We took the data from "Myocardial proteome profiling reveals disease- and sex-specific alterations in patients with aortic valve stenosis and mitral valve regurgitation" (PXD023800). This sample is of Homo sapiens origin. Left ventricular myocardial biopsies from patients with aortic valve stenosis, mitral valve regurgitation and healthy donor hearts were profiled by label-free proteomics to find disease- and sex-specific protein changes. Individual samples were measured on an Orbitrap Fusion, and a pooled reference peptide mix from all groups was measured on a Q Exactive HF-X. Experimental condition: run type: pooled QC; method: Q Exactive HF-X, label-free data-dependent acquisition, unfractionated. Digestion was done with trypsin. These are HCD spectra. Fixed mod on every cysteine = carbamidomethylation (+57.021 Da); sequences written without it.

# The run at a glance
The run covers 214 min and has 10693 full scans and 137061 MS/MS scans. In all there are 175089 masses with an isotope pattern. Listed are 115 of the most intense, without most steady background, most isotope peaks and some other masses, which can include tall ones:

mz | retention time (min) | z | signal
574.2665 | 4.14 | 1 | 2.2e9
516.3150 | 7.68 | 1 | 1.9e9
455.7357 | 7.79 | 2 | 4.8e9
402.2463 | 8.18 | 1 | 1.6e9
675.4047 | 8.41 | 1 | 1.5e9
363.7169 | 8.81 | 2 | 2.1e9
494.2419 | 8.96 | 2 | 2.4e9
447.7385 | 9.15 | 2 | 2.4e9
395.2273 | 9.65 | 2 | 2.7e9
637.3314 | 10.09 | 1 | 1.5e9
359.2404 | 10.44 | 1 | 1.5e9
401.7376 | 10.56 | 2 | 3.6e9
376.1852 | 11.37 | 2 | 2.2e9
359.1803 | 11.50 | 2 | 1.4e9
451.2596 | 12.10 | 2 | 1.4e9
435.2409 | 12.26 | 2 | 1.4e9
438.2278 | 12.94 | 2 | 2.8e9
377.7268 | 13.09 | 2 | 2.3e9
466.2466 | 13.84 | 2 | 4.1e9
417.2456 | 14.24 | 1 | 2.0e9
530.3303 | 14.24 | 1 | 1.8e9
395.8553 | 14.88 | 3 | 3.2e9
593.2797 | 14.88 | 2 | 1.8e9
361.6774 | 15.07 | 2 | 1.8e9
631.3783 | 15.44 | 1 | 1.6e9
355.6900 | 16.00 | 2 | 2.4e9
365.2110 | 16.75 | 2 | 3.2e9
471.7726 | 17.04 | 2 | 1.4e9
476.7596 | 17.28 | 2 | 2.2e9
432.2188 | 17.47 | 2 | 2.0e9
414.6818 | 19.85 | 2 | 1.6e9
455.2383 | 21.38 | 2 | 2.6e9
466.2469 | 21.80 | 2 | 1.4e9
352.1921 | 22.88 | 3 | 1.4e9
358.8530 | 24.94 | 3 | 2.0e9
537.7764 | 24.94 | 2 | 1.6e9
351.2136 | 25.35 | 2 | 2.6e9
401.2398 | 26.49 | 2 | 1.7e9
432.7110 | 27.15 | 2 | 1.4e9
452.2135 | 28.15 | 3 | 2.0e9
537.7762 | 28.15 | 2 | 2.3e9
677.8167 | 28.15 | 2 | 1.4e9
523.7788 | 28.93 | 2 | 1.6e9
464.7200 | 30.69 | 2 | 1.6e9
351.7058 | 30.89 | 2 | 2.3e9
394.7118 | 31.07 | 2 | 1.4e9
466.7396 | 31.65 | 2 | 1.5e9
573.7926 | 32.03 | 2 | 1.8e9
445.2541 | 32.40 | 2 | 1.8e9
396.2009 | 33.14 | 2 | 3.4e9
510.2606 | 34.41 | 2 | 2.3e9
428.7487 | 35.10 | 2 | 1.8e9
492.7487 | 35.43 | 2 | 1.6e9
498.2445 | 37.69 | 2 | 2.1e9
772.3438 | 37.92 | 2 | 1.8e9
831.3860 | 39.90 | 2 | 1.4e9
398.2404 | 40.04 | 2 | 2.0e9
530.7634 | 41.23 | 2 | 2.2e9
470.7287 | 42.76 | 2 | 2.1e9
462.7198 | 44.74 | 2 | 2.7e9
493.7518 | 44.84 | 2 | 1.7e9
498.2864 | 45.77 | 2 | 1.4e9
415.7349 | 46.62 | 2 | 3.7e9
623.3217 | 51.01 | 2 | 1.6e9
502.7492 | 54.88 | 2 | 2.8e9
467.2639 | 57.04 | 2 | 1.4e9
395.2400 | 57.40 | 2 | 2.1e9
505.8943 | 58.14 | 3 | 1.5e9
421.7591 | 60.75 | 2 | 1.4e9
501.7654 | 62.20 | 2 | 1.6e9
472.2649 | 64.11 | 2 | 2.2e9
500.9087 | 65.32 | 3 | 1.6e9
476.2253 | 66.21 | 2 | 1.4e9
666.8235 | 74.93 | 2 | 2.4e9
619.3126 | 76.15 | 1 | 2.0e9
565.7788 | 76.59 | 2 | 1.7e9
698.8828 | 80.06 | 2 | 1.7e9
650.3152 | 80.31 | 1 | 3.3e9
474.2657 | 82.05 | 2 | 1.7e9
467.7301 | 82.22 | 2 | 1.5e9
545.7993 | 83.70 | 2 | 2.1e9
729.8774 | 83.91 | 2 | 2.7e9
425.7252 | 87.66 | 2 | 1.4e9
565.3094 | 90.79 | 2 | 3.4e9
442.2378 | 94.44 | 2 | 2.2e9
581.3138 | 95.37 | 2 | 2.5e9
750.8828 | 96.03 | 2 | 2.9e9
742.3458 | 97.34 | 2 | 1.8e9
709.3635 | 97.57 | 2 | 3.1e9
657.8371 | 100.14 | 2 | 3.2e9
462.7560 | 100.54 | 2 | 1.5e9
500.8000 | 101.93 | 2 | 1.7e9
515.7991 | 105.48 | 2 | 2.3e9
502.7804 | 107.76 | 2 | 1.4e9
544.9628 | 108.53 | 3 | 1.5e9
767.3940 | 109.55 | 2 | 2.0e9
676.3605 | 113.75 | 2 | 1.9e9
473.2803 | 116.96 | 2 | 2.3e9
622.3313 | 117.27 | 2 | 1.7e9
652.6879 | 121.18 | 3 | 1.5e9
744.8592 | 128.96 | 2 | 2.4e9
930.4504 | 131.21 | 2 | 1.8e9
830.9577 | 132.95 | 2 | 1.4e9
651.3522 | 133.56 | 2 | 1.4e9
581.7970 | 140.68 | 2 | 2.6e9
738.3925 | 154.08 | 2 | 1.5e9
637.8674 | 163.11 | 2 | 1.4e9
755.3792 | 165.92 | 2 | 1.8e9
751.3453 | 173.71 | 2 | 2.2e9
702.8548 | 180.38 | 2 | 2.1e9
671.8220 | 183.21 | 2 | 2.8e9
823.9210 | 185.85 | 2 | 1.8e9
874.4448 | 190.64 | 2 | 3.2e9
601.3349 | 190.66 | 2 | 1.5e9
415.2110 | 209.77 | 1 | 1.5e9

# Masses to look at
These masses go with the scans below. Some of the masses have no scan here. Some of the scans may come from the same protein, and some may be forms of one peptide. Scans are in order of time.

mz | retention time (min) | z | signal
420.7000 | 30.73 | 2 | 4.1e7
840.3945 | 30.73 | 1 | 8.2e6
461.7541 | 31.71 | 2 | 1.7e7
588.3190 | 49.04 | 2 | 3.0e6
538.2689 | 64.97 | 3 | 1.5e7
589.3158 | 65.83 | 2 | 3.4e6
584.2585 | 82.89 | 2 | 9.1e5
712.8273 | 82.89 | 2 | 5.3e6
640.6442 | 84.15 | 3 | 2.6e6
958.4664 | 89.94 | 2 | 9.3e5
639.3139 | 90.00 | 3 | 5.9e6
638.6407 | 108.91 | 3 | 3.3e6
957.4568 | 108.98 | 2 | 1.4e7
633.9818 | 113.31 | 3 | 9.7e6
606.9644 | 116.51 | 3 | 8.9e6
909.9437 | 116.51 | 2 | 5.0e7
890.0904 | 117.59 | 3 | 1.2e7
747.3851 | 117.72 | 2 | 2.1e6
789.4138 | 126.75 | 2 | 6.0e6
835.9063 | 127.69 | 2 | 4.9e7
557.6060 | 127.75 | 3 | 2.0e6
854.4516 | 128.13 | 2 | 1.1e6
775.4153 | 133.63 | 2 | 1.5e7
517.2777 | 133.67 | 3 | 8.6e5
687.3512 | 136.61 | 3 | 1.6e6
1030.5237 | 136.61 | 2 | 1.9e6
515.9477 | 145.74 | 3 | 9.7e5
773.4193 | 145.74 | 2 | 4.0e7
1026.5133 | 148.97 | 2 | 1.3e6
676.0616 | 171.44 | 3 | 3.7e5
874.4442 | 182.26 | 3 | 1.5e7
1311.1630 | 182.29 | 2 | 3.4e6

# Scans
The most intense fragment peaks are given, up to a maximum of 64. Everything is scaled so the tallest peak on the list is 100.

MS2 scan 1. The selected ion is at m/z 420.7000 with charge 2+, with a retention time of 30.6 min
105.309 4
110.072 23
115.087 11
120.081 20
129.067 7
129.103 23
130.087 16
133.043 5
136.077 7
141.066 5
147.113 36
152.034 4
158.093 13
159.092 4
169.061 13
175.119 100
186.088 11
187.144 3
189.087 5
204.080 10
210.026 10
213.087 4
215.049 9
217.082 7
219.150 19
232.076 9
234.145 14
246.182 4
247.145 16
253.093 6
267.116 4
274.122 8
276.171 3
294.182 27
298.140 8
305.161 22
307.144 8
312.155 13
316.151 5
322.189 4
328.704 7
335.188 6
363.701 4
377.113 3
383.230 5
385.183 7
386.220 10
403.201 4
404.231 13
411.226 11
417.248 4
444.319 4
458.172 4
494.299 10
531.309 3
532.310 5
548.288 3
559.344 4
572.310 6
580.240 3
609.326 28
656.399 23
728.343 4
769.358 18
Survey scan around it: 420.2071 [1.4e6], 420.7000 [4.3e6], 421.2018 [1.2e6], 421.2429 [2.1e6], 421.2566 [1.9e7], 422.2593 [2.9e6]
ID: ACDTVFK 98%
Identified fragments:
* 120.081 = immonium F
* 129.103 = y1-H2O+
* 130.087 = y1-NH3+
* 133.043 = immonium C(cam)
* 147.113 = y1+
* 204.080 = a2+
* 232.076 = b2+
* 276.171 = y2-H2O+
* 294.182 = y2+
* 298.140 = int(DTV-H2O)
* 316.151 = int(DTV)
* 377.113 = int(CDT)
* 385.183 = y6++
* 494.299 = y4+
* 609.326 = y5+
* 769.358 = y6+

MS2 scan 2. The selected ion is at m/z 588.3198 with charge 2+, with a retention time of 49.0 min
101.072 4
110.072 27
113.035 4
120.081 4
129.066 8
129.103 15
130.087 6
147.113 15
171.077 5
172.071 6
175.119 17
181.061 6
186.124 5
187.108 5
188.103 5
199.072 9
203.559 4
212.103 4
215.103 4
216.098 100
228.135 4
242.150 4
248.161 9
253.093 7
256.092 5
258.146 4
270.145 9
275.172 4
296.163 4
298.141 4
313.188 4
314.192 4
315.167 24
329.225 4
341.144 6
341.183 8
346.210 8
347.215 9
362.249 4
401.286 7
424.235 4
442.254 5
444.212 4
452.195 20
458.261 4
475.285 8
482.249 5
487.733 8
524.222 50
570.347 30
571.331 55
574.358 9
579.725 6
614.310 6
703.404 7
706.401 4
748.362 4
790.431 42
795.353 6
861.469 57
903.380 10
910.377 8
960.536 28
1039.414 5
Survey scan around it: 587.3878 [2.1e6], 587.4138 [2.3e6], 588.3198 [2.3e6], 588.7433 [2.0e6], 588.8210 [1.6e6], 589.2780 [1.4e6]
ID: TNVASEVQVTK 99%
Identified fragments:
* 101.072 = immonium Q
* 129.103 = y1-H2O+
* 130.087 = y1-NH3+
* 147.113 = y1+
* 188.103 = a2+
* 199.072 = b2-NH3+
* 216.098 = b2+
* 228.135 = int(VQ)
* 248.161 = y2+
* 258.146 = int(VAS)
* 298.141 = b3-NH3+
* 315.167 = b3+
* 444.212 = int(SEVQ)
* 458.261 = y4-NH3+
* 475.285 = y4+
* 574.358 = y5+
* 703.404 = y6+
* 790.431 = y7+
* 861.469 = y8+
* 960.536 = y9+

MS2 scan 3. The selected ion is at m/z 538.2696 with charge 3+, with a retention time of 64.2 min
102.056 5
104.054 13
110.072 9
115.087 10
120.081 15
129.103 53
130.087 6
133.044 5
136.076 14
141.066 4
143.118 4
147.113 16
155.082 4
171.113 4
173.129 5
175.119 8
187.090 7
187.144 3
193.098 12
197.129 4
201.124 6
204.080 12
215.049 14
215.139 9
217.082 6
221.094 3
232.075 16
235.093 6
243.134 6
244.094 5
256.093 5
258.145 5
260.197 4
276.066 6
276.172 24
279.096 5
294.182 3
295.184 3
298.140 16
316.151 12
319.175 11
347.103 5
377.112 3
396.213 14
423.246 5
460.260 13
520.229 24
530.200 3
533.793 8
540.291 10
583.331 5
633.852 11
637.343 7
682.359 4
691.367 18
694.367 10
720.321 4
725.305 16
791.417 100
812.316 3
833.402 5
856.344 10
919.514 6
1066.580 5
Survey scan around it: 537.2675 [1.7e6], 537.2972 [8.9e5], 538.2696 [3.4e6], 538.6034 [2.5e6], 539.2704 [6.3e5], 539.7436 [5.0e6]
Compared with scan 1, the neutral mass is about 772.40 Da heavier. Shared peaks include scan 1's b2+. Shifted by that mass: scan 1's y1+ to 919.514 (y9+ here), y2+ to 1066.580 (y10+ here).
ID: ACDTVFKPGPPGNPR 99%
Identified fragments:
* 120.081 = immonium F
* 133.044 = immonium C(cam)
* 155.082 = int(PG)
* 173.129 = int(TV-CO)
* 175.119 = y1+
* 201.124 = int(TV)
* 204.080 = a2+
* 217.082 = int(DT)
* 232.075 = b2+
* 276.066 = int(CD)
* 276.172 = int(FK)
* 298.140 = int(DTV-H2O)
* 316.151 = int(DTV)
* 319.175 = y6++
* 347.103 = b3+
* 377.112 = int(CDT)
* 396.213 = y8++
* 460.260 = y9++
* 533.793 = y10++
* 540.291 = y5+
* 583.331 = y11++
* 633.852 = y12++
* 637.343 = y6+
* 682.359 = y13-H2O++
* 691.367 = y13++
* 694.367 = y7+
* 791.417 = y8+
* 919.514 = y9+
* 1066.580 = y10+

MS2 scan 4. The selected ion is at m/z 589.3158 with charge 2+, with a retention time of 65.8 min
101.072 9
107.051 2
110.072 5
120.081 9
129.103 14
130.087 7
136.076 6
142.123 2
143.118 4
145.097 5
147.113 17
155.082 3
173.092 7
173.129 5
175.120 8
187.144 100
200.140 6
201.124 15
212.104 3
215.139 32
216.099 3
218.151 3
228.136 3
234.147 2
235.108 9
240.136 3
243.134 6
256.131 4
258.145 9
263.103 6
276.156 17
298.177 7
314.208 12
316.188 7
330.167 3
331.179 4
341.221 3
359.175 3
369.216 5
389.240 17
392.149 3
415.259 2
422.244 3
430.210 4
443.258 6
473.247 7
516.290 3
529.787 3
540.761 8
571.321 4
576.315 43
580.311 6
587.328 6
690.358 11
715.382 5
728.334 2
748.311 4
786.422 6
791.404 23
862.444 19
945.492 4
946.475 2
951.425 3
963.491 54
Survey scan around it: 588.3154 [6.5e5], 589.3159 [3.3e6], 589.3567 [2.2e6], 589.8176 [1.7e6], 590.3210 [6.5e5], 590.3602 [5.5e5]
ID: TLTATNPGGFAK 99%
Identified fragments:
* 120.081 = immonium F
* 129.103 = y1-H2O+
* 130.087 = y1-NH3+
* 145.097 = int(TA-CO)
* 147.113 = y1+
* 155.082 = int(PG)
* 173.092 = int(TA)
* 187.144 = a2+
* 200.140 = y2-H2O+
* 201.124 = y2-NH3+
* 212.104 = int(NP)
* 215.139 = b2+
* 216.099 = int(TN)
* 218.151 = y2+
* 298.177 = b3-H2O+
* 316.188 = b3+
* 359.175 = int(PGGF)
* 369.216 = b4-H2O+
* 422.244 = y4+
* 430.210 = int(PGGFA)
* 473.247 = y10-H2O++
* 529.787 = y11-H2O++
* 576.315 = y6+
* 580.311 = precursor-H2O++
* 690.358 = y7+
* 791.404 = y8+
* 862.444 = y9+
* 963.491 = y10+

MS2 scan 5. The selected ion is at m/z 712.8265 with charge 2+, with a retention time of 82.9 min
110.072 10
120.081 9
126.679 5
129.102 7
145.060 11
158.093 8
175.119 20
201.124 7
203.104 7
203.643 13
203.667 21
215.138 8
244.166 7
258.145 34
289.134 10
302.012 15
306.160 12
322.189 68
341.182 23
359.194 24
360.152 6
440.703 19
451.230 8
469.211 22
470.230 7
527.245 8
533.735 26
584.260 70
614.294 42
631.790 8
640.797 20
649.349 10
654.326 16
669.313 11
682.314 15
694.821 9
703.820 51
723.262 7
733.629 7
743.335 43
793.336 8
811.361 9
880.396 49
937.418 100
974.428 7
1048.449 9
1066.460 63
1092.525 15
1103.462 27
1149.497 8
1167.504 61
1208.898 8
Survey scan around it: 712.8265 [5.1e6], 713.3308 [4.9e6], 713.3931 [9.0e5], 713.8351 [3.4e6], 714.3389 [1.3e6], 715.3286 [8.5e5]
ID: SGLTEGHEYEFR 99%
Identified fragments:
* 110.072 = immonium H
* 120.081 = immonium F
* 145.060 = b2+
* 158.093 = y1-NH3+
* 175.119 = y1+
* 215.138 = int(LT)
* 258.145 = b3+
* 322.189 = y2+
* 341.182 = b4-H2O+
* 359.194 = b4+
* 440.703 = y6++
* 451.230 = y3+
* 469.211 = y7++
* 470.230 = b5-H2O+
* 527.245 = b6-H2O+
* 533.735 = y8++
* 584.260 = y9++
* 614.294 = y4+
* 631.790 = y10-H2O++
* 640.797 = y10++
* 654.326 = a7+
* 669.313 = y11++
* 682.314 = b7+
* 703.820 = precursor-H2O++
* 743.335 = y5+
* 793.336 = b8-H2O+
* 811.361 = b8+
* 880.396 = y6+
* 937.418 = y7+
* 974.428 = b9+
* 1048.449 = y8-H2O+
* 1066.460 = y8+
* 1103.462 = b10+
* 1149.497 = y9-H2O+
* 1167.504 = y9+

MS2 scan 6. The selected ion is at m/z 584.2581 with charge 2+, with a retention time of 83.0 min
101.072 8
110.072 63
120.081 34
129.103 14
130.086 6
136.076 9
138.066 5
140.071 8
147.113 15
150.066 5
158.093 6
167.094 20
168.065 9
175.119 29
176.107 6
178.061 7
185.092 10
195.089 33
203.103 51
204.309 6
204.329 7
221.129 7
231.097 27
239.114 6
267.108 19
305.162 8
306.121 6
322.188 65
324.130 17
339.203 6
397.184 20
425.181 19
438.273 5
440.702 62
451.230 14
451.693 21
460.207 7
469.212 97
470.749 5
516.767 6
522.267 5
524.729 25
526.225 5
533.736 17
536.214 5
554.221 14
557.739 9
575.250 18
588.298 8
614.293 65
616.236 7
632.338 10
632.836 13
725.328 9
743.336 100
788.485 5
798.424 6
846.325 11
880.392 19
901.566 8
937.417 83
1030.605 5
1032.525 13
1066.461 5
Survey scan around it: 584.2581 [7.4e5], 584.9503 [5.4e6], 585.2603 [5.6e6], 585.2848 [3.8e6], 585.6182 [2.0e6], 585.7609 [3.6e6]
Compared with scan 5, the neutral mass is about 257.14 Da lighter. The two peak together, so the shorter may have broken off the longer in the ion source. The peaks in common include scan 5's y4+, y5+, y6+, y6++, y7+, y7++, y8+ and y8++. Shifted by that mass: that scan's b7+ to 425.181 (b4+ here), b8+ to 554.221 (b5+ here), b10+ to 846.325 (b7+ here).
ID: TEGHEYEFR 99%
Identified fragments:
* 110.072 = immonium H
* 120.081 = immonium F
* 136.076 = immonium Y
* 158.093 = y1-NH3+
* 167.094 = int(GH-CO)
* 175.119 = y1+
* 195.089 = int(GH)
* 203.103 = a2+
* 231.097 = b2+
* 239.114 = int(HE-CO)
* 267.108 = int(HE)
* 305.162 = y2-NH3+
* 306.121 = int(EGH-H2O)
* 322.188 = y2+
* 324.130 = int(EGH)
* 397.184 = a4+
* 425.181 = b4+
* 440.702 = y6++
* 451.230 = y3+
* 460.207 = y7-H2O++
* 469.212 = y7++
* 524.729 = y8-H2O++
* 526.225 = a5+
* 533.736 = y8++
* 536.214 = b5-H2O+
* 554.221 = b5+
* 575.250 = precursor-H2O++
* 614.293 = y4+
* 725.328 = y5-H2O+
* 743.336 = y5+
* 846.325 = b7+
* 880.392 = y6+
* 937.417 = y7+
* 1066.461 = y8+

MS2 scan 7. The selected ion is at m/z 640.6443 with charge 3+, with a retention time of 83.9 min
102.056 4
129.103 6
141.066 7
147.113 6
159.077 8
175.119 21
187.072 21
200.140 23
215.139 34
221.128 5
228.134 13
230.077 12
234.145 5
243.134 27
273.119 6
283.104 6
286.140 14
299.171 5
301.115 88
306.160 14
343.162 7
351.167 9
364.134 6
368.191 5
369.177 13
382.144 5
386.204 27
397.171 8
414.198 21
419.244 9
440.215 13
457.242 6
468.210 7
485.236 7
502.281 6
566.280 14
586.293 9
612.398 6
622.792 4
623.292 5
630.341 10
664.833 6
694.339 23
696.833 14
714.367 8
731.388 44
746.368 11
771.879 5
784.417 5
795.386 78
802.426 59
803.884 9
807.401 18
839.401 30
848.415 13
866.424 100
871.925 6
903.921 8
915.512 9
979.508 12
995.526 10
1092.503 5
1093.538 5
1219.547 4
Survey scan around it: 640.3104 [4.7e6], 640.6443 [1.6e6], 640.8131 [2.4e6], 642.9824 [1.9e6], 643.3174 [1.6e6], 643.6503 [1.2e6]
ID: LEADVSGRPPPTM(ox)EW(kyn)SK 25%
Identified fragments:
* 102.056 = immonium E
* 129.103 = y1-H2O+
* 147.113 = y1+
* 215.139 = a2+
* 234.145 = y2+
* 243.134 = b2+
* 664.833 = y12-CH4SO++
* 696.833 = y12++
* 714.367 = y13-CH4SO++
* 746.368 = y13++
* 771.879 = y14-CH4SO++
* 803.884 = y14++
* 807.401 = y15-CH4SO++
* 839.401 = y15++
* 871.925 = y16-CH4SO++
* 903.921 = y16++
* 1092.503 = y9+

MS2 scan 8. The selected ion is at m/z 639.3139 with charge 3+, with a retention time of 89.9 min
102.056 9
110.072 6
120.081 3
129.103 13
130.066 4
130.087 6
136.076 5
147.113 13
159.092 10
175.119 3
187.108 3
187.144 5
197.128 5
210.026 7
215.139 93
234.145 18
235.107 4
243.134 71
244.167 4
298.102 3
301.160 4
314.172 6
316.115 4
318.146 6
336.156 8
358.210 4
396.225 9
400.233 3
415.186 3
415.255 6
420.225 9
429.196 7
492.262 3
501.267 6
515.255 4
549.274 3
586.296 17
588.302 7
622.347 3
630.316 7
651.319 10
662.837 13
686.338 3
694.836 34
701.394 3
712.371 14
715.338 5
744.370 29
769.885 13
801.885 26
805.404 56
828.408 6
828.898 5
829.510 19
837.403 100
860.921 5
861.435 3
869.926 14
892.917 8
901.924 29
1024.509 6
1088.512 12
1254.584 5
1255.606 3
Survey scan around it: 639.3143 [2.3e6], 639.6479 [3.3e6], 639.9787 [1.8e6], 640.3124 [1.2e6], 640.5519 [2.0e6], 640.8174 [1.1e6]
ID: LEADVSGRPPPTM(ox)EWSK 99%
Identified fragments:
* 102.056 = immonium E
* 129.103 = y1-H2O+
* 130.087 = y1-NH3+
* 147.113 = y1+
* 159.092 = immonium W
* 187.108 = int(VS)
* 215.139 = a2+
* 234.145 = y2+
* 243.134 = b2+
* 298.102 = int(EAD-H2O)
* 301.160 = int(SGR)
* 314.172 = b3+
* 316.115 = int(EAD)
* 400.233 = int(VSGR)
* 415.186 = int(EADV)
* 420.225 = y3+
* 429.196 = b4+
* 651.319 = y11++
* 662.837 = y12-CH4SO++
* 694.836 = y12++
* 712.371 = y13-CH4SO++
* 744.370 = y13++
* 769.885 = y14-CH4SO++
* 801.885 = y14++
* 805.404 = y15-CH4SO++
* 837.403 = y15++
* 869.926 = y16-CH4SO++
* 892.917 = y16-H2O++
* 901.924 = y16++
* 1024.509 = y9-CH4SO+
* 1088.512 = y9+

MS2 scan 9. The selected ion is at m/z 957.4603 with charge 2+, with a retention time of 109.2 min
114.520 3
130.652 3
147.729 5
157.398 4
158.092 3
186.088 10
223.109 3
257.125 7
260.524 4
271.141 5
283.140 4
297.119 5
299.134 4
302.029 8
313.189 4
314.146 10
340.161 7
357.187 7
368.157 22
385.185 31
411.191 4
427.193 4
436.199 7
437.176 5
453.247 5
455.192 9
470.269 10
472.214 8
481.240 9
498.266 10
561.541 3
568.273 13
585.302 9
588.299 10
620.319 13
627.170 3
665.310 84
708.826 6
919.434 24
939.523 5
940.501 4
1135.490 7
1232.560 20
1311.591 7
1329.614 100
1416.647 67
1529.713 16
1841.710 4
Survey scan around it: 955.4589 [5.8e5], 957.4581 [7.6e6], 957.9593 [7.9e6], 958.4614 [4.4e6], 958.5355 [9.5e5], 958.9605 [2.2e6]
ID: NAAGAISPPSEPSDAITCR 99%
Identified fragments:
* 158.092 = a2+
* 186.088 = b2+
* 257.125 = b3+
* 271.141 = int(AAGA)
* 297.119 = b4-NH3+
* 313.189 = int(AGAI)
* 314.146 = b4+
* 357.187 = a5+
* 368.157 = b5-NH3+
* 385.185 = b5+
* 411.191 = int(PPSE)
* 436.199 = y3+
* 470.269 = a6+
* 481.240 = b6-NH3+
* 498.266 = b6+
* 568.273 = b7-NH3+
* 585.302 = b7+
* 620.319 = y5+
* 665.310 = y12++
* 708.826 = y13++
* 919.434 = y8+
* 1232.560 = y11+
* 1311.591 = y12-H2O+
* 1329.614 = y12+
* 1416.647 = y13+
* 1529.713 = y14+

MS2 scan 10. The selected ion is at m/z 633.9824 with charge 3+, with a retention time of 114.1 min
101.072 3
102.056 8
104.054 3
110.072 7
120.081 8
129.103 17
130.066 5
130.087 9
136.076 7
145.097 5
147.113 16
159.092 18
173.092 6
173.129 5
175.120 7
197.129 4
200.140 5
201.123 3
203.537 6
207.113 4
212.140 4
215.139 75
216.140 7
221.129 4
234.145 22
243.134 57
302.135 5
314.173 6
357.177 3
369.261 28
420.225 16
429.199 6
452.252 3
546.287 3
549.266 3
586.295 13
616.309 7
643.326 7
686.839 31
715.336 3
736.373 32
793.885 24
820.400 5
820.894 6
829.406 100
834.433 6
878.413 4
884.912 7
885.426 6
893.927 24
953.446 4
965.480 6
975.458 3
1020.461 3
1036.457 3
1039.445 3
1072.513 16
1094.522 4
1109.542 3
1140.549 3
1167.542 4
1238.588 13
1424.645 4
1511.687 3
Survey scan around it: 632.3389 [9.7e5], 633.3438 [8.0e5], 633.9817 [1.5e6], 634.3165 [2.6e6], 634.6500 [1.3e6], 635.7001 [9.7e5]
Against scan 8, the neutral mass is about 15.99 Da lighter. Recurring here: that scan's b2+, b3+, b4+, y1+, y2+ and y3+. Shifted by that mass, divided by the ion's charge: scan 8's y9+ to 1072.513, y11++ to 643.326, y12++ to 686.839, y13++ to 736.373, y14++ to 793.885.
ID: LEADVSGRPPPTMEWSK 99%
Identified fragments:
* 102.056 = immonium E
* 104.054 = immonium M
* 129.103 = y1-H2O+
* 130.087 = y1-NH3+
* 147.113 = y1+
* 159.092 = immonium W
* 215.139 = a2+
* 234.145 = y2+
* 243.134 = b2+
* 302.135 = int(DVS)
* 314.173 = b3+
* 420.225 = y3+
* 429.199 = b4+
* 549.266 = y4+
* 643.326 = y11++
* 686.839 = y12++
* 736.373 = y13++
* 793.885 = y14++
* 820.400 = y15-H2O++
* 820.894 = y15-NH3++
* 829.406 = y15++
* 878.413 = y7+
* 893.927 = y16++
* 975.458 = y8+
* 1072.513 = y9+

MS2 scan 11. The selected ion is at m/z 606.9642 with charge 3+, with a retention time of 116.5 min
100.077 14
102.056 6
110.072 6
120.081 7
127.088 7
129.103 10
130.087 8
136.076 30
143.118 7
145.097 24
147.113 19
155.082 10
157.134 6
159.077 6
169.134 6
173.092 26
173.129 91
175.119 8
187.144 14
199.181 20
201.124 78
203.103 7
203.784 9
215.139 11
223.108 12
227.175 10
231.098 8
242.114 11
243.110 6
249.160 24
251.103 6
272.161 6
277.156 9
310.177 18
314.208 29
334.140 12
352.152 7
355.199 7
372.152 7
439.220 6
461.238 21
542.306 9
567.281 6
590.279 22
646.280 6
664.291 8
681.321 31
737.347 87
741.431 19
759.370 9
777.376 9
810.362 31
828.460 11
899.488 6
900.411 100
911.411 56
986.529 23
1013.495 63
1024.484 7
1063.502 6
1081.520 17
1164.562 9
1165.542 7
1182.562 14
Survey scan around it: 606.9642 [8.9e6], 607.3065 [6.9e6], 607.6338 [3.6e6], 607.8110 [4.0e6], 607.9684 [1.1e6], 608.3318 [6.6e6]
ID: ATSYTITGLTENQEYK 99%
Identified fragments:
* 102.056 = immonium E
* 129.103 = y1-H2O+
* 130.087 = y1-NH3+
* 136.076 = immonium Y
* 145.097 = a2+
* 147.113 = y1+
* 155.082 = b2-H2O+
* 173.092 = b2+
* 242.114 = b3-H2O+
* 272.161 = int(ITG)
* 310.177 = y2+
* 334.140 = int(TSY-H2O)
* 352.152 = int(TSY)
* 372.152 = int(ENQ)
* 439.220 = y3+
* 567.281 = y4+
* 664.291 = y5-NH3+
* 681.321 = y5+
* 777.376 = b8-H2O+
* 810.362 = y6+
* 911.411 = y7+
* 1063.502 = y9-H2O+
* 1081.520 = y9+
* 1164.562 = y10-H2O+
* 1165.542 = y10-NH3+
* 1182.562 = y10+

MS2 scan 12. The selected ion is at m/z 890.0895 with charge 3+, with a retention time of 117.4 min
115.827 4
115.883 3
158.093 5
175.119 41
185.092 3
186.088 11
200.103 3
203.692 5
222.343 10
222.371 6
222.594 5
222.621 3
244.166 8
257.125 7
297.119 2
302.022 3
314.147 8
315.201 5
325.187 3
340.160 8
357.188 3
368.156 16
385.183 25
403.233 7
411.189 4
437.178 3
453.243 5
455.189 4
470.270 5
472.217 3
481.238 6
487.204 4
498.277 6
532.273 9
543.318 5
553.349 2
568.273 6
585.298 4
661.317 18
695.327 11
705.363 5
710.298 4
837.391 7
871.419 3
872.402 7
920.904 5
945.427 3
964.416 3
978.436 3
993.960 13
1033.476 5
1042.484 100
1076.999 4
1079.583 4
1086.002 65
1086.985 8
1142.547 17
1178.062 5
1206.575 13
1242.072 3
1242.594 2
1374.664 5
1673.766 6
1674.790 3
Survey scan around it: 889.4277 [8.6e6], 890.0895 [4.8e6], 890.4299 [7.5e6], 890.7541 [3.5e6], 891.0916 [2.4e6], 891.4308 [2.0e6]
Against scan 9, the neutral mass is about 754.34 Da heavier. Recurring here: scan 9's b2+, b3+, b4+, b5+ and b7+. Moved by the same mass, divided by the ion's charge: scan 9's y5+ to 1374.664 (y12+ here), y8+ to 1673.766 (y15+ here), y12++ to 1042.484 (y19++ here), y13++ to 1086.002 (y20++ here).
ID: NAAGAISPPSEPSDAITCRDDVEAPK 99%
Identified fragments:
* 158.093 = a2+
* 185.092 = int(SP)
* 186.088 = b2+
* 200.103 = int(AAG)
* 244.166 = y2+
* 257.125 = b3+
* 297.119 = b4-NH3+
* 314.147 = b4+
* 315.201 = y3+
* 357.188 = a5+
* 368.156 = b5-NH3+
* 385.183 = b5+
* 411.189 = int(PPSE)
* 481.238 = b6-NH3+
* 543.318 = y5+
* 568.273 = b7-NH3+
* 585.298 = b7+
* 837.391 = y15++
* 945.427 = y17++
* 993.960 = y18++
* 1033.476 = y19-H2O++
* 1042.484 = y19++
* 1076.999 = y20-H2O++
* 1086.002 = y20++
* 1142.547 = y21++
* 1178.062 = y22++
* 1206.575 = y23++
* 1242.072 = y24++
* 1374.664 = y12+
* 1673.766 = y15+

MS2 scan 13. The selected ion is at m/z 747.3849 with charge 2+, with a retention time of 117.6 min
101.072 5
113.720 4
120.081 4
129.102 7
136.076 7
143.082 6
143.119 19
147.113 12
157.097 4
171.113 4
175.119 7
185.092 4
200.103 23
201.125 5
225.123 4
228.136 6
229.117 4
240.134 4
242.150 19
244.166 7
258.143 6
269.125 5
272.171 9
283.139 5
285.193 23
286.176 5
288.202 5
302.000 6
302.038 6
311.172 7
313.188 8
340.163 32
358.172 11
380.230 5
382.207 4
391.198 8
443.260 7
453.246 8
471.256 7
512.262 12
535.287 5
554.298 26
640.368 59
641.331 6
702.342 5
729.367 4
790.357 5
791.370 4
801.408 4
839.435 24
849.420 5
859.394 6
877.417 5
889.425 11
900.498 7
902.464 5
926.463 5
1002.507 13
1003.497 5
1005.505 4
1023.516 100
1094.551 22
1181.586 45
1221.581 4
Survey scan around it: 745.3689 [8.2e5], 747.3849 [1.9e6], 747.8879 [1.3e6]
ID: AAGISAPSPTSPFYK 99%
Identified fragments:
* 120.081 = immonium F
* 129.102 = y1-H2O+
* 136.076 = immonium Y
* 143.082 = b2+
* 143.119 = int(GI-CO)
* 147.113 = y1+
* 157.097 = int(PS-CO)
* 171.113 = int(GI)
* 185.092 = int(PS)
* 200.103 = b3+
* 201.125 = int(IS)
* 240.134 = int(GIS-H2O)
* 242.150 = int(AGI)
* 258.143 = int(GIS)
* 285.193 = a4+
* 313.188 = b4+
* 382.207 = b5-H2O+
* 443.260 = a6+
* 453.246 = b6-H2O+
* 471.256 = b6+
* 512.262 = y9++
* 554.298 = y4+
* 641.331 = y5+
* 839.435 = y7+
* 926.463 = y8+
* 1005.505 = y9-H2O+
* 1023.516 = y9+
* 1094.551 = y10+
* 1181.586 = y11+

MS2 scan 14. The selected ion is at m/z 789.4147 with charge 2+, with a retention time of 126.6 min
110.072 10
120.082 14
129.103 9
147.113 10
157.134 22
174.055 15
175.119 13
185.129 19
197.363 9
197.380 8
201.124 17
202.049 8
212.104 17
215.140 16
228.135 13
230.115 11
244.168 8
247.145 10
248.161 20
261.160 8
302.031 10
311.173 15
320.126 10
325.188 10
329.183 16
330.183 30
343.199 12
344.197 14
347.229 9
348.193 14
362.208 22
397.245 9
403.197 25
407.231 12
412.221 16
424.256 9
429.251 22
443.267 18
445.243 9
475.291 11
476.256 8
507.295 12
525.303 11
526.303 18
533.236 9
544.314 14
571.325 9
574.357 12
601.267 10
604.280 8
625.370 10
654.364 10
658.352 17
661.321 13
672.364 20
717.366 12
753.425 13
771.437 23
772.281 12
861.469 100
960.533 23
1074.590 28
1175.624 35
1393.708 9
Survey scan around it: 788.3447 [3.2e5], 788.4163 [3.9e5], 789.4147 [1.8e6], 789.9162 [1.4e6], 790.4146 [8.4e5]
Against scan 2, this peptide measures about 402.19 Da heavier. The peaks in common include scan 2's y1+, y2+, y4+, y5+, y8+ and y9+. Shifted by that mass: that scan's b3+ to 717.366 (b6+ here).
ID: LAW(diox)TNVASEVQVTK 90%
Identified fragments:
* 129.103 = y1-H2O+
* 147.113 = y1+
* 157.134 = a2+
* 185.129 = b2+
* 248.161 = y2+
* 311.173 = int(QVT-H2O)
* 329.183 = int(QVT)
* 347.229 = y3+
* 403.197 = b3+
* 475.291 = y4+
* 533.236 = int(W(diox)TNV)
* 574.357 = y5+
* 601.267 = b5-NH3+
* 717.366 = b6+
* 861.469 = y8+
* 960.533 = y9+
* 1074.590 = y10+
* 1175.624 = y11+
* 1393.708 = y12+

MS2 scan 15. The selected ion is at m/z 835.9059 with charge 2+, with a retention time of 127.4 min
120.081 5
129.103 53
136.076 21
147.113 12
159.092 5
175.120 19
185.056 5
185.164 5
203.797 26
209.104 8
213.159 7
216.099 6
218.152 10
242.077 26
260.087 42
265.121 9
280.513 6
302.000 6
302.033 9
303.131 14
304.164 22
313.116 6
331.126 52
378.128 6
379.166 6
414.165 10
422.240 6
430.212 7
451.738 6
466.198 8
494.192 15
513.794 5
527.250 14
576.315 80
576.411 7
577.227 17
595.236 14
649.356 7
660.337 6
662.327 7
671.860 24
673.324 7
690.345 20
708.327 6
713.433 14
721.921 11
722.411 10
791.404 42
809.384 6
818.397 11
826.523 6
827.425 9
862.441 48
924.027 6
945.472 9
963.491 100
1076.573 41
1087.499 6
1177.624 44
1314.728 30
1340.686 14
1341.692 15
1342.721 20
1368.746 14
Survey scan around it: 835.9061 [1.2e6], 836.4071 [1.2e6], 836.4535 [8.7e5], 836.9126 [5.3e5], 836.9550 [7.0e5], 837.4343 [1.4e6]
Against scan 4, this peptide measures about 493.18 Da heavier. The peaks in common include scan 4's y1+, y2+, y4+, y6+, y8+, y9+ and y10+. Moved by the same mass: scan 4's b2+ to 708.327 (b7+ here).
ID: DSGAYTLTATNPGGFAK 99%
Identified fragments:
* 120.081 = immonium F
* 129.103 = y1-H2O+
* 136.076 = immonium Y
* 147.113 = y1+
* 185.056 = b2-H2O+
* 216.099 = int(TN)
* 218.152 = y2+
* 242.077 = b3-H2O+
* 260.087 = b3+
* 265.121 = int(YT)
* 303.131 = a4+
* 313.116 = b4-H2O+
* 331.126 = b4+
* 422.240 = y4+
* 430.212 = int(PGGFA)
* 494.192 = b5+
* 576.315 = y6+
* 577.227 = b6-H2O+
* 595.236 = b6+
* 662.327 = y13-NH3++
* 673.324 = y7-NH3+
* 708.327 = b7+
* 791.404 = y8+
* 862.441 = y9+
* 945.472 = y10-H2O+
* 963.491 = y10+
* 1076.573 = y11+
* 1177.624 = y12+
* 1340.686 = y13+
* 1341.692 = y13+ isotope

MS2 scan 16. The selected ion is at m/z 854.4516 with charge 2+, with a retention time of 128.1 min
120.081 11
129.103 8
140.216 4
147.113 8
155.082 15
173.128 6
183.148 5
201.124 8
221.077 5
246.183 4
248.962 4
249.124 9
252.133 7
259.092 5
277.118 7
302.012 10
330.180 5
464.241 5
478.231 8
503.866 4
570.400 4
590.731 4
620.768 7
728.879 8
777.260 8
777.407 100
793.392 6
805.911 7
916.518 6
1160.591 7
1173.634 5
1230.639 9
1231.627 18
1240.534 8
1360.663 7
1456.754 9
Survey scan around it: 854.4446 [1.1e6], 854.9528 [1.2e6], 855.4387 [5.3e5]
ID: PGPPEGPLAVTEVTSEK 90%
Identified fragments:
* 129.103 = y1-H2O+
* 147.113 = y1+
* 155.082 = b2+
* 173.128 = int(VT-CO)
* 201.124 = int(VT)
* 252.133 = b3+
* 464.241 = y4+
* 478.231 = b5+
* 728.879 = y14++
* 777.407 = y15++
* 793.392 = y7+
* 805.911 = y16++
* 1173.634 = y11+
* 1230.639 = y12+
* 1456.754 = y14+

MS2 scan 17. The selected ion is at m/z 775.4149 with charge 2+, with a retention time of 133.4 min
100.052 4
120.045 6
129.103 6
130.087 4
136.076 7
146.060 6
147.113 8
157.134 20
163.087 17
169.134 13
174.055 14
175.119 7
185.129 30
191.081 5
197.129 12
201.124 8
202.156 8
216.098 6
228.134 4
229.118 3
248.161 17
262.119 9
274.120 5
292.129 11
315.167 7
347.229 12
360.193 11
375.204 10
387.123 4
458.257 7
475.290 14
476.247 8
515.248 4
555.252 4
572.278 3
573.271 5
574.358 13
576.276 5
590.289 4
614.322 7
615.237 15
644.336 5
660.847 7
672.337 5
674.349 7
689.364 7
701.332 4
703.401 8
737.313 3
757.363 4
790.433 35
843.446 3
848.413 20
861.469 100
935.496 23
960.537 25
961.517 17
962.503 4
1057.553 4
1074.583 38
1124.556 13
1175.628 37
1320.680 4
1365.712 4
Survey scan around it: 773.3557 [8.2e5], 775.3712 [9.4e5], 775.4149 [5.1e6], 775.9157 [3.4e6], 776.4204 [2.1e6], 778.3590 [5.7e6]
Against scan 14, this peptide measures about 28.00 Da lighter. The peaks in common include scan 14's y2+, y3+, y4+, y5+, y8+, y9+, y10+ and y11+. Moved by the same mass: scan 14's b3+ to 375.204, b6+ to 689.364, y12+ to 1365.712.
ID: LAW(kyn)TNVASEVQVTK 90%
Identified fragments:
* 129.103 = y1-H2O+
* 130.087 = y1-NH3+
* 147.113 = y1+
* 157.134 = a2+
* 185.129 = b2+
* 201.124 = int(VT)
* 216.098 = int(TN)
* 228.134 = int(VQ)
* 229.118 = int(EV)
* 248.161 = y2+
* 262.119 = int(AW(kyn))
* 274.120 = int(W(kyn)T-H2O)
* 292.129 = int(W(kyn)T)
* 315.167 = int(TNV)
* 347.229 = y3+
* 375.204 = b3+
* 458.257 = y4-NH3+
* 475.290 = y4+
* 476.247 = b4+
* 572.278 = b5-H2O+
* 573.271 = b5-NH3+
* 574.358 = y5+
* 590.289 = b5+
* 672.337 = b6-NH3+
* 674.349 = y12-H2O++
* 689.364 = b6+
* 703.401 = y6+
* 790.433 = y7+
* 861.469 = y8+
* 960.537 = y9+
* 1057.553 = y10-NH3+
* 1074.583 = y10+
* 1175.628 = y11+
* 1365.712 = y12+

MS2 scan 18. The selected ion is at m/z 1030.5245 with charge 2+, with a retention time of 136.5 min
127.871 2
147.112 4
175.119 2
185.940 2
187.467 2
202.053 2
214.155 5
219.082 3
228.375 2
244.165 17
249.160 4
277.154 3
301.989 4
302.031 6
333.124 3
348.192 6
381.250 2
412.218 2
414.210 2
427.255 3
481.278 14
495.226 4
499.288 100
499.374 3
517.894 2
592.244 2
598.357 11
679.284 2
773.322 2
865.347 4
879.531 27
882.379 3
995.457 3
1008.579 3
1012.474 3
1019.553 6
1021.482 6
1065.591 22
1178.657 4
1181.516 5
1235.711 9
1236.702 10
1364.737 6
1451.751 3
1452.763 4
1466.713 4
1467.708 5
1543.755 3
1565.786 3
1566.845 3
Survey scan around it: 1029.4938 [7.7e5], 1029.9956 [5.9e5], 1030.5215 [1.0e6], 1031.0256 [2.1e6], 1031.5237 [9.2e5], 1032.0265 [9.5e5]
ID: IYAM(ox)NSEGLGEPALVPGTPK 99%
Identified fragments:
* 147.112 = y1+
* 219.082 = int(AM(ox))
* 244.165 = y2+
* 249.160 = a2+
* 277.154 = b2+
* 333.124 = int(AM(ox)N)
* 348.192 = b3+
* 381.250 = int(PALV)
* 481.278 = y5-H2O+
* 495.226 = b4+
* 499.288 = y5+
* 592.244 = b5-NH3+
* 598.357 = y6+
* 679.284 = b6-NH3+
* 865.347 = b8-NH3+
* 879.531 = y9+
* 882.379 = b8+
* 995.457 = b9+
* 1008.579 = y10+
* 1065.591 = y11+
* 1178.657 = y12+
* 1181.516 = b11+
* 1235.711 = y13+
* 1364.737 = y14+
* 1451.751 = y15+
* 1452.763 = y15+ isotope
* 1543.755 = b15-H2O+
* 1565.786 = y16+

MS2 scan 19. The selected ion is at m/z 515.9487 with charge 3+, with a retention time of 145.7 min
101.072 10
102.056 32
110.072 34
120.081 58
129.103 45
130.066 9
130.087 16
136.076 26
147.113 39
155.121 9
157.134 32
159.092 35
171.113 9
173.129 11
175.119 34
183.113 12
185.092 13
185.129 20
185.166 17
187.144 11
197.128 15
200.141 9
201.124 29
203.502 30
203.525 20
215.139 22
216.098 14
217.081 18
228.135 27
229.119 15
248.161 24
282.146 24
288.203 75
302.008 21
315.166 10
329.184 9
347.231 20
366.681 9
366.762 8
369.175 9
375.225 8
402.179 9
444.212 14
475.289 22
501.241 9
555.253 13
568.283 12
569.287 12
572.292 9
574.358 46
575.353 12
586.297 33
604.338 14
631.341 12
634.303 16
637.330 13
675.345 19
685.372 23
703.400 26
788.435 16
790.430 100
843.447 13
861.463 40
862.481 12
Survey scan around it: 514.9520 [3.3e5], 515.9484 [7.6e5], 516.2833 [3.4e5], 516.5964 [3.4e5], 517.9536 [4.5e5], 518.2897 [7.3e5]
Compared with scan 17, this peptide measures about 3.99 Da lighter. The peaks in common include scan 17's y1+, y2+, y3+, y4+, y5+, y6+, y7+ and y8+. Moved by the same mass: that scan's b5+ to 586.297, b6+ to 685.372.
ID: LAWTNVASEVQVTK 99%
Identified fragments:
* 101.072 = immonium Q
* 102.056 = immonium E
* 129.103 = y1-H2O+
* 130.087 = y1-NH3+
* 147.113 = y1+
* 157.134 = a2+
* 159.092 = immonium W
* 185.129 = b2+
* 248.161 = y2+
* 315.166 = int(TNV)
* 329.184 = int(QVT)
* 347.231 = y3+
* 402.179 = int(WTN)
* 444.212 = int(SEVQ)
* 475.289 = y4+
* 568.283 = b5-H2O+
* 574.358 = y5+
* 586.297 = b5+
* 685.372 = b6+
* 703.400 = y6+
* 790.430 = y7+
* 843.447 = b8+
* 861.463 = y8+

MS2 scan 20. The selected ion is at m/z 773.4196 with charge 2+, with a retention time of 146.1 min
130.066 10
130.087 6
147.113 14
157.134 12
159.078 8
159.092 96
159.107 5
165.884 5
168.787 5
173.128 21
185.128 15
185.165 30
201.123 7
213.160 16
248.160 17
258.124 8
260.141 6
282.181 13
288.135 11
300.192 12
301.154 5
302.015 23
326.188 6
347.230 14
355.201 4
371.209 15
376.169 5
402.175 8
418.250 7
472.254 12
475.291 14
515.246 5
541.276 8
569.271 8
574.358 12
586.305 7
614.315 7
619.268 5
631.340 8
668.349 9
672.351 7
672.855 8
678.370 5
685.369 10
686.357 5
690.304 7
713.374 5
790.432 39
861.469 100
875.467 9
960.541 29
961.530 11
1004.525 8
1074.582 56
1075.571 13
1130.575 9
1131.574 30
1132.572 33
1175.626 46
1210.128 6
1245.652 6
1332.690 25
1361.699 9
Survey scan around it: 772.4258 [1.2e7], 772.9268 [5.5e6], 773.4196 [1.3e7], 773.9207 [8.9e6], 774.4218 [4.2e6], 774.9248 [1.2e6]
The same neutral mass as scan 19, in a different charge state and at about the same time. The peaks in common include scan 19's b6+, y1+, y2+, y3+, y4+, y5+, y7+ and y8+.
ID: LAWTNVASEVQVTK 99%
Identified fragments:
* 130.087 = y1-NH3+
* 147.113 = y1+
* 157.134 = a2+
* 159.078 = int(AS)
* 159.092 = immonium W
* 173.128 = int(VT-CO)
* 185.128 = b2+
* 201.123 = int(VT)
* 248.160 = y2+
* 258.124 = int(AW)
* 260.141 = int(WT-CO)
* 288.135 = int(WT)
* 347.230 = y3+
* 371.209 = b3+
* 402.175 = int(WTN)
* 472.254 = b4+
* 475.291 = y4+
* 569.271 = b5-NH3+
* 574.358 = y5+
* 586.305 = b5+
* 668.349 = b6-NH3+
* 672.351 = y12-H2O++
* 672.855 = y12-NH3++
* 685.369 = b6+
* 790.432 = y7+
* 861.469 = y8+
* 960.541 = y9+
* 1074.582 = y10+
* 1175.626 = y11+
* 1361.699 = y12+

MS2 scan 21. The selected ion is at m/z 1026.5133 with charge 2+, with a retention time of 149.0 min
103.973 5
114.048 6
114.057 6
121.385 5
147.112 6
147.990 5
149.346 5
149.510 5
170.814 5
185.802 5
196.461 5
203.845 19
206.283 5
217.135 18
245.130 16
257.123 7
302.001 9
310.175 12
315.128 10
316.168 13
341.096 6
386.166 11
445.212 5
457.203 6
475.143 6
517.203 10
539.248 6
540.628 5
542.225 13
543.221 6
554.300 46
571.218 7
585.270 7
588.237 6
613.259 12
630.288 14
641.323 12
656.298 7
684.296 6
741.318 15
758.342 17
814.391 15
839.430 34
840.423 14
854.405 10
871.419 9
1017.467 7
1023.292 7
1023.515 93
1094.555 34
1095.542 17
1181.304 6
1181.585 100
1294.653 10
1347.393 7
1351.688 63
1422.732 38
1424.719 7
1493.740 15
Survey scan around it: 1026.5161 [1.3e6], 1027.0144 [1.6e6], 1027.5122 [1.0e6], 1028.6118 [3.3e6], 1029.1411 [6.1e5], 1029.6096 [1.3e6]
Against scan 13, this peptide measures about 558.26 Da heavier. Shared peaks include scan 13's y1+, y4+, y5+, y7+, y9+, y10+ and y11+.
ID: IMAENAAGISAPSPTSPFYK 99%
Identified fragments:
* 147.112 = y1+
* 217.135 = a2+
* 245.130 = b2+
* 257.123 = int(NAA)
* 310.175 = y2+
* 315.128 = int(AEN)
* 316.168 = b3+
* 386.166 = int(AENA)
* 445.212 = b4+
* 542.225 = b5-NH3+
* 554.300 = y4+
* 613.259 = b6-NH3+
* 630.288 = b6+
* 641.323 = y5+
* 684.296 = b7-NH3+
* 741.318 = b8-NH3+
* 758.342 = b8+
* 839.430 = y7+
* 854.405 = b9-NH3+
* 871.419 = b9+
* 1023.515 = y9+
* 1094.555 = y10+
* 1181.585 = y11+
* 1294.653 = y12+
* 1351.688 = y13+
* 1422.732 = y14+
* 1493.740 = y15+

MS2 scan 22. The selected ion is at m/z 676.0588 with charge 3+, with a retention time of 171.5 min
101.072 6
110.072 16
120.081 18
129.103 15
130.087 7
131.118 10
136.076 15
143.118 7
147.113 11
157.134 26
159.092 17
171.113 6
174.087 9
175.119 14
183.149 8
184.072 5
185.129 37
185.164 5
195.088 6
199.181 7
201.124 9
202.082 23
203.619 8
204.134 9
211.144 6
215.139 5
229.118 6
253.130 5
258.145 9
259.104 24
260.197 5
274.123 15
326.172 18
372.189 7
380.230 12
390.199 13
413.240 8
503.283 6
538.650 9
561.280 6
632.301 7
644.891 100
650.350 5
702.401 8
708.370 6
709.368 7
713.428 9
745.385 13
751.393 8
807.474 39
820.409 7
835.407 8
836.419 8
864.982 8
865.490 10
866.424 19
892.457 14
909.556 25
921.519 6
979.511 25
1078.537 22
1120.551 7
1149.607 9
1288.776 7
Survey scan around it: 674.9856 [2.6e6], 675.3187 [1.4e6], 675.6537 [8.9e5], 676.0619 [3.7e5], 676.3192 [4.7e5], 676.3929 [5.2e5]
ID: LALDPIDPPGKPVPLNITR 90%
Identified fragments:
* 157.134 = a2+
* 175.119 = y1+
* 185.129 = b2+
* 326.172 = int(LDP)
* 380.230 = int(PPGK)
* 413.240 = b4+
* 644.891 = y12++
* 702.401 = y13++
* 713.428 = y6+
* 807.474 = y15++
* 864.982 = y16++
* 865.490 = y16++ isotope
* 909.556 = y8+
* 1288.776 = y12+

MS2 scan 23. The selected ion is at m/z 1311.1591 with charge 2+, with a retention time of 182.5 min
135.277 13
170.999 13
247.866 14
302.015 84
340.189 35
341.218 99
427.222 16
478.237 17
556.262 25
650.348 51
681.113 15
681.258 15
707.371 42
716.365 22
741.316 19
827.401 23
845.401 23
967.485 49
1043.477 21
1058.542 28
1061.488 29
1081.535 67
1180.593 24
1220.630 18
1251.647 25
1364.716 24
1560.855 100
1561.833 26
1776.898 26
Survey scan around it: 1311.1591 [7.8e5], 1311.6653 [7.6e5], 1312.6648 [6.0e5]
ID: YGVGEPLESEPVLAVNPYGPPDPPK 99%
Identified fragments:
* 340.189 = int(EPL)
* 341.218 = y3+
* 556.262 = int(PLESE)
* 650.348 = y6+
* 707.371 = y7+
* 716.365 = b7+
* 827.401 = b8-H2O+
* 845.401 = b8+
* 967.485 = y9+
* 1043.477 = b10-H2O+
* 1058.542 = y20++
* 1061.488 = b10+
* 1081.535 = y10+
* 1180.593 = y11+
* 1220.630 = y24-H2O++
* 1251.647 = y12+
* 1364.716 = y13+
* 1560.855 = y15+
* 1776.898 = y17+

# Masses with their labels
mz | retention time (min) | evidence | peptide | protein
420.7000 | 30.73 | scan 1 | ACDTVFK | TTN
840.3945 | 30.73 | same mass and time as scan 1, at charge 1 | ACDTVFK | TTN
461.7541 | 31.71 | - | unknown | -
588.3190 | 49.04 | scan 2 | TNVASEVQVTK | TTN
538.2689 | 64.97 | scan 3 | ACDTVFKPGPPGNPR | TTN
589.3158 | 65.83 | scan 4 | TLTATNPGGFAK | TTN
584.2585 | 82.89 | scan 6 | TEGHEYEFR | TTN
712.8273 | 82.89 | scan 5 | SGLTEGHEYEFR | TTN
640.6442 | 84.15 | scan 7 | LEADVSGRPPPTM(ox)EW(kyn)SK (only a guess) | TTN, if the peptide is right
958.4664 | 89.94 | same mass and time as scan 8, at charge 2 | LEADVSGRPPPTM(ox)EWSK | TTN
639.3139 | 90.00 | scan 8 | LEADVSGRPPPTM(ox)EWSK | TTN
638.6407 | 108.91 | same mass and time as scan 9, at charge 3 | NAAGAISPPSEPSDAITCR | TTN
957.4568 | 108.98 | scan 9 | NAAGAISPPSEPSDAITCR | TTN
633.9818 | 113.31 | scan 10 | LEADVSGRPPPTMEWSK | TTN
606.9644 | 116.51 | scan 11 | ATSYTITGLTENQEYK | TTN
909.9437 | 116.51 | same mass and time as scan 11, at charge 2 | ATSYTITGLTENQEYK | TTN
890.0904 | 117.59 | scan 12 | NAAGAISPPSEPSDAITCRDDVEAPK | TTN
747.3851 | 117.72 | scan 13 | AAGISAPSPTSPFYK | TTN
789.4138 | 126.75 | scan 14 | LAW(diox)TNVASEVQVTK | TTN
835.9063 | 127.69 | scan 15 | DSGAYTLTATNPGGFAK | TTN
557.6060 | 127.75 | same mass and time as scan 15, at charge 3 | DSGAYTLTATNPGGFAK | TTN
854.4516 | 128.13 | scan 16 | PGPPEGPLAVTEVTSEK | TTN
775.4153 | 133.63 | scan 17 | LAW(kyn)TNVASEVQVTK | TTN
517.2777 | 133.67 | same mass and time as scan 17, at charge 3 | LAW(kyn)TNVASEVQVTK | TTN
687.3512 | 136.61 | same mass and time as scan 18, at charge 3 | IYAM(ox)NSEGLGEPALVPGTPK | TTN
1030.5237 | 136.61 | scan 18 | IYAM(ox)NSEGLGEPALVPGTPK | TTN
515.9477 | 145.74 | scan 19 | LAWTNVASEVQVTK | TTN
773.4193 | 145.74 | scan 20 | LAWTNVASEVQVTK | TTN
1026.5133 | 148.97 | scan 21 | IMAENAAGISAPSPTSPFYK | TTN
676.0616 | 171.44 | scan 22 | LALDPIDPPGKPVPLNITR | TTN
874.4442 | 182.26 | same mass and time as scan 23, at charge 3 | YGVGEPLESEPVLAVNPYGPPDPPK | TTN
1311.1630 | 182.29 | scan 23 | YGVGEPLESEPVLAVNPYGPPDPPK | TTN

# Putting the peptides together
- Scans 1, 2, 3, 4, 5, 6, 8, 9, 10, 11, 12, 13, 14, 15, 16, 17, 18, 19, 20, 21, 22 and 23: 18 peptides of Titin (TTN, Q8WZ42). These scans cover residues 22279-22297, 22362-22387, 22408-22424, 22455-22471, 22482-22498, 22527-22540, 22562-22586, 22644-22690, 22740-22755 and 22758-22777 of its 34350 residues. Scan 7 may belong here too.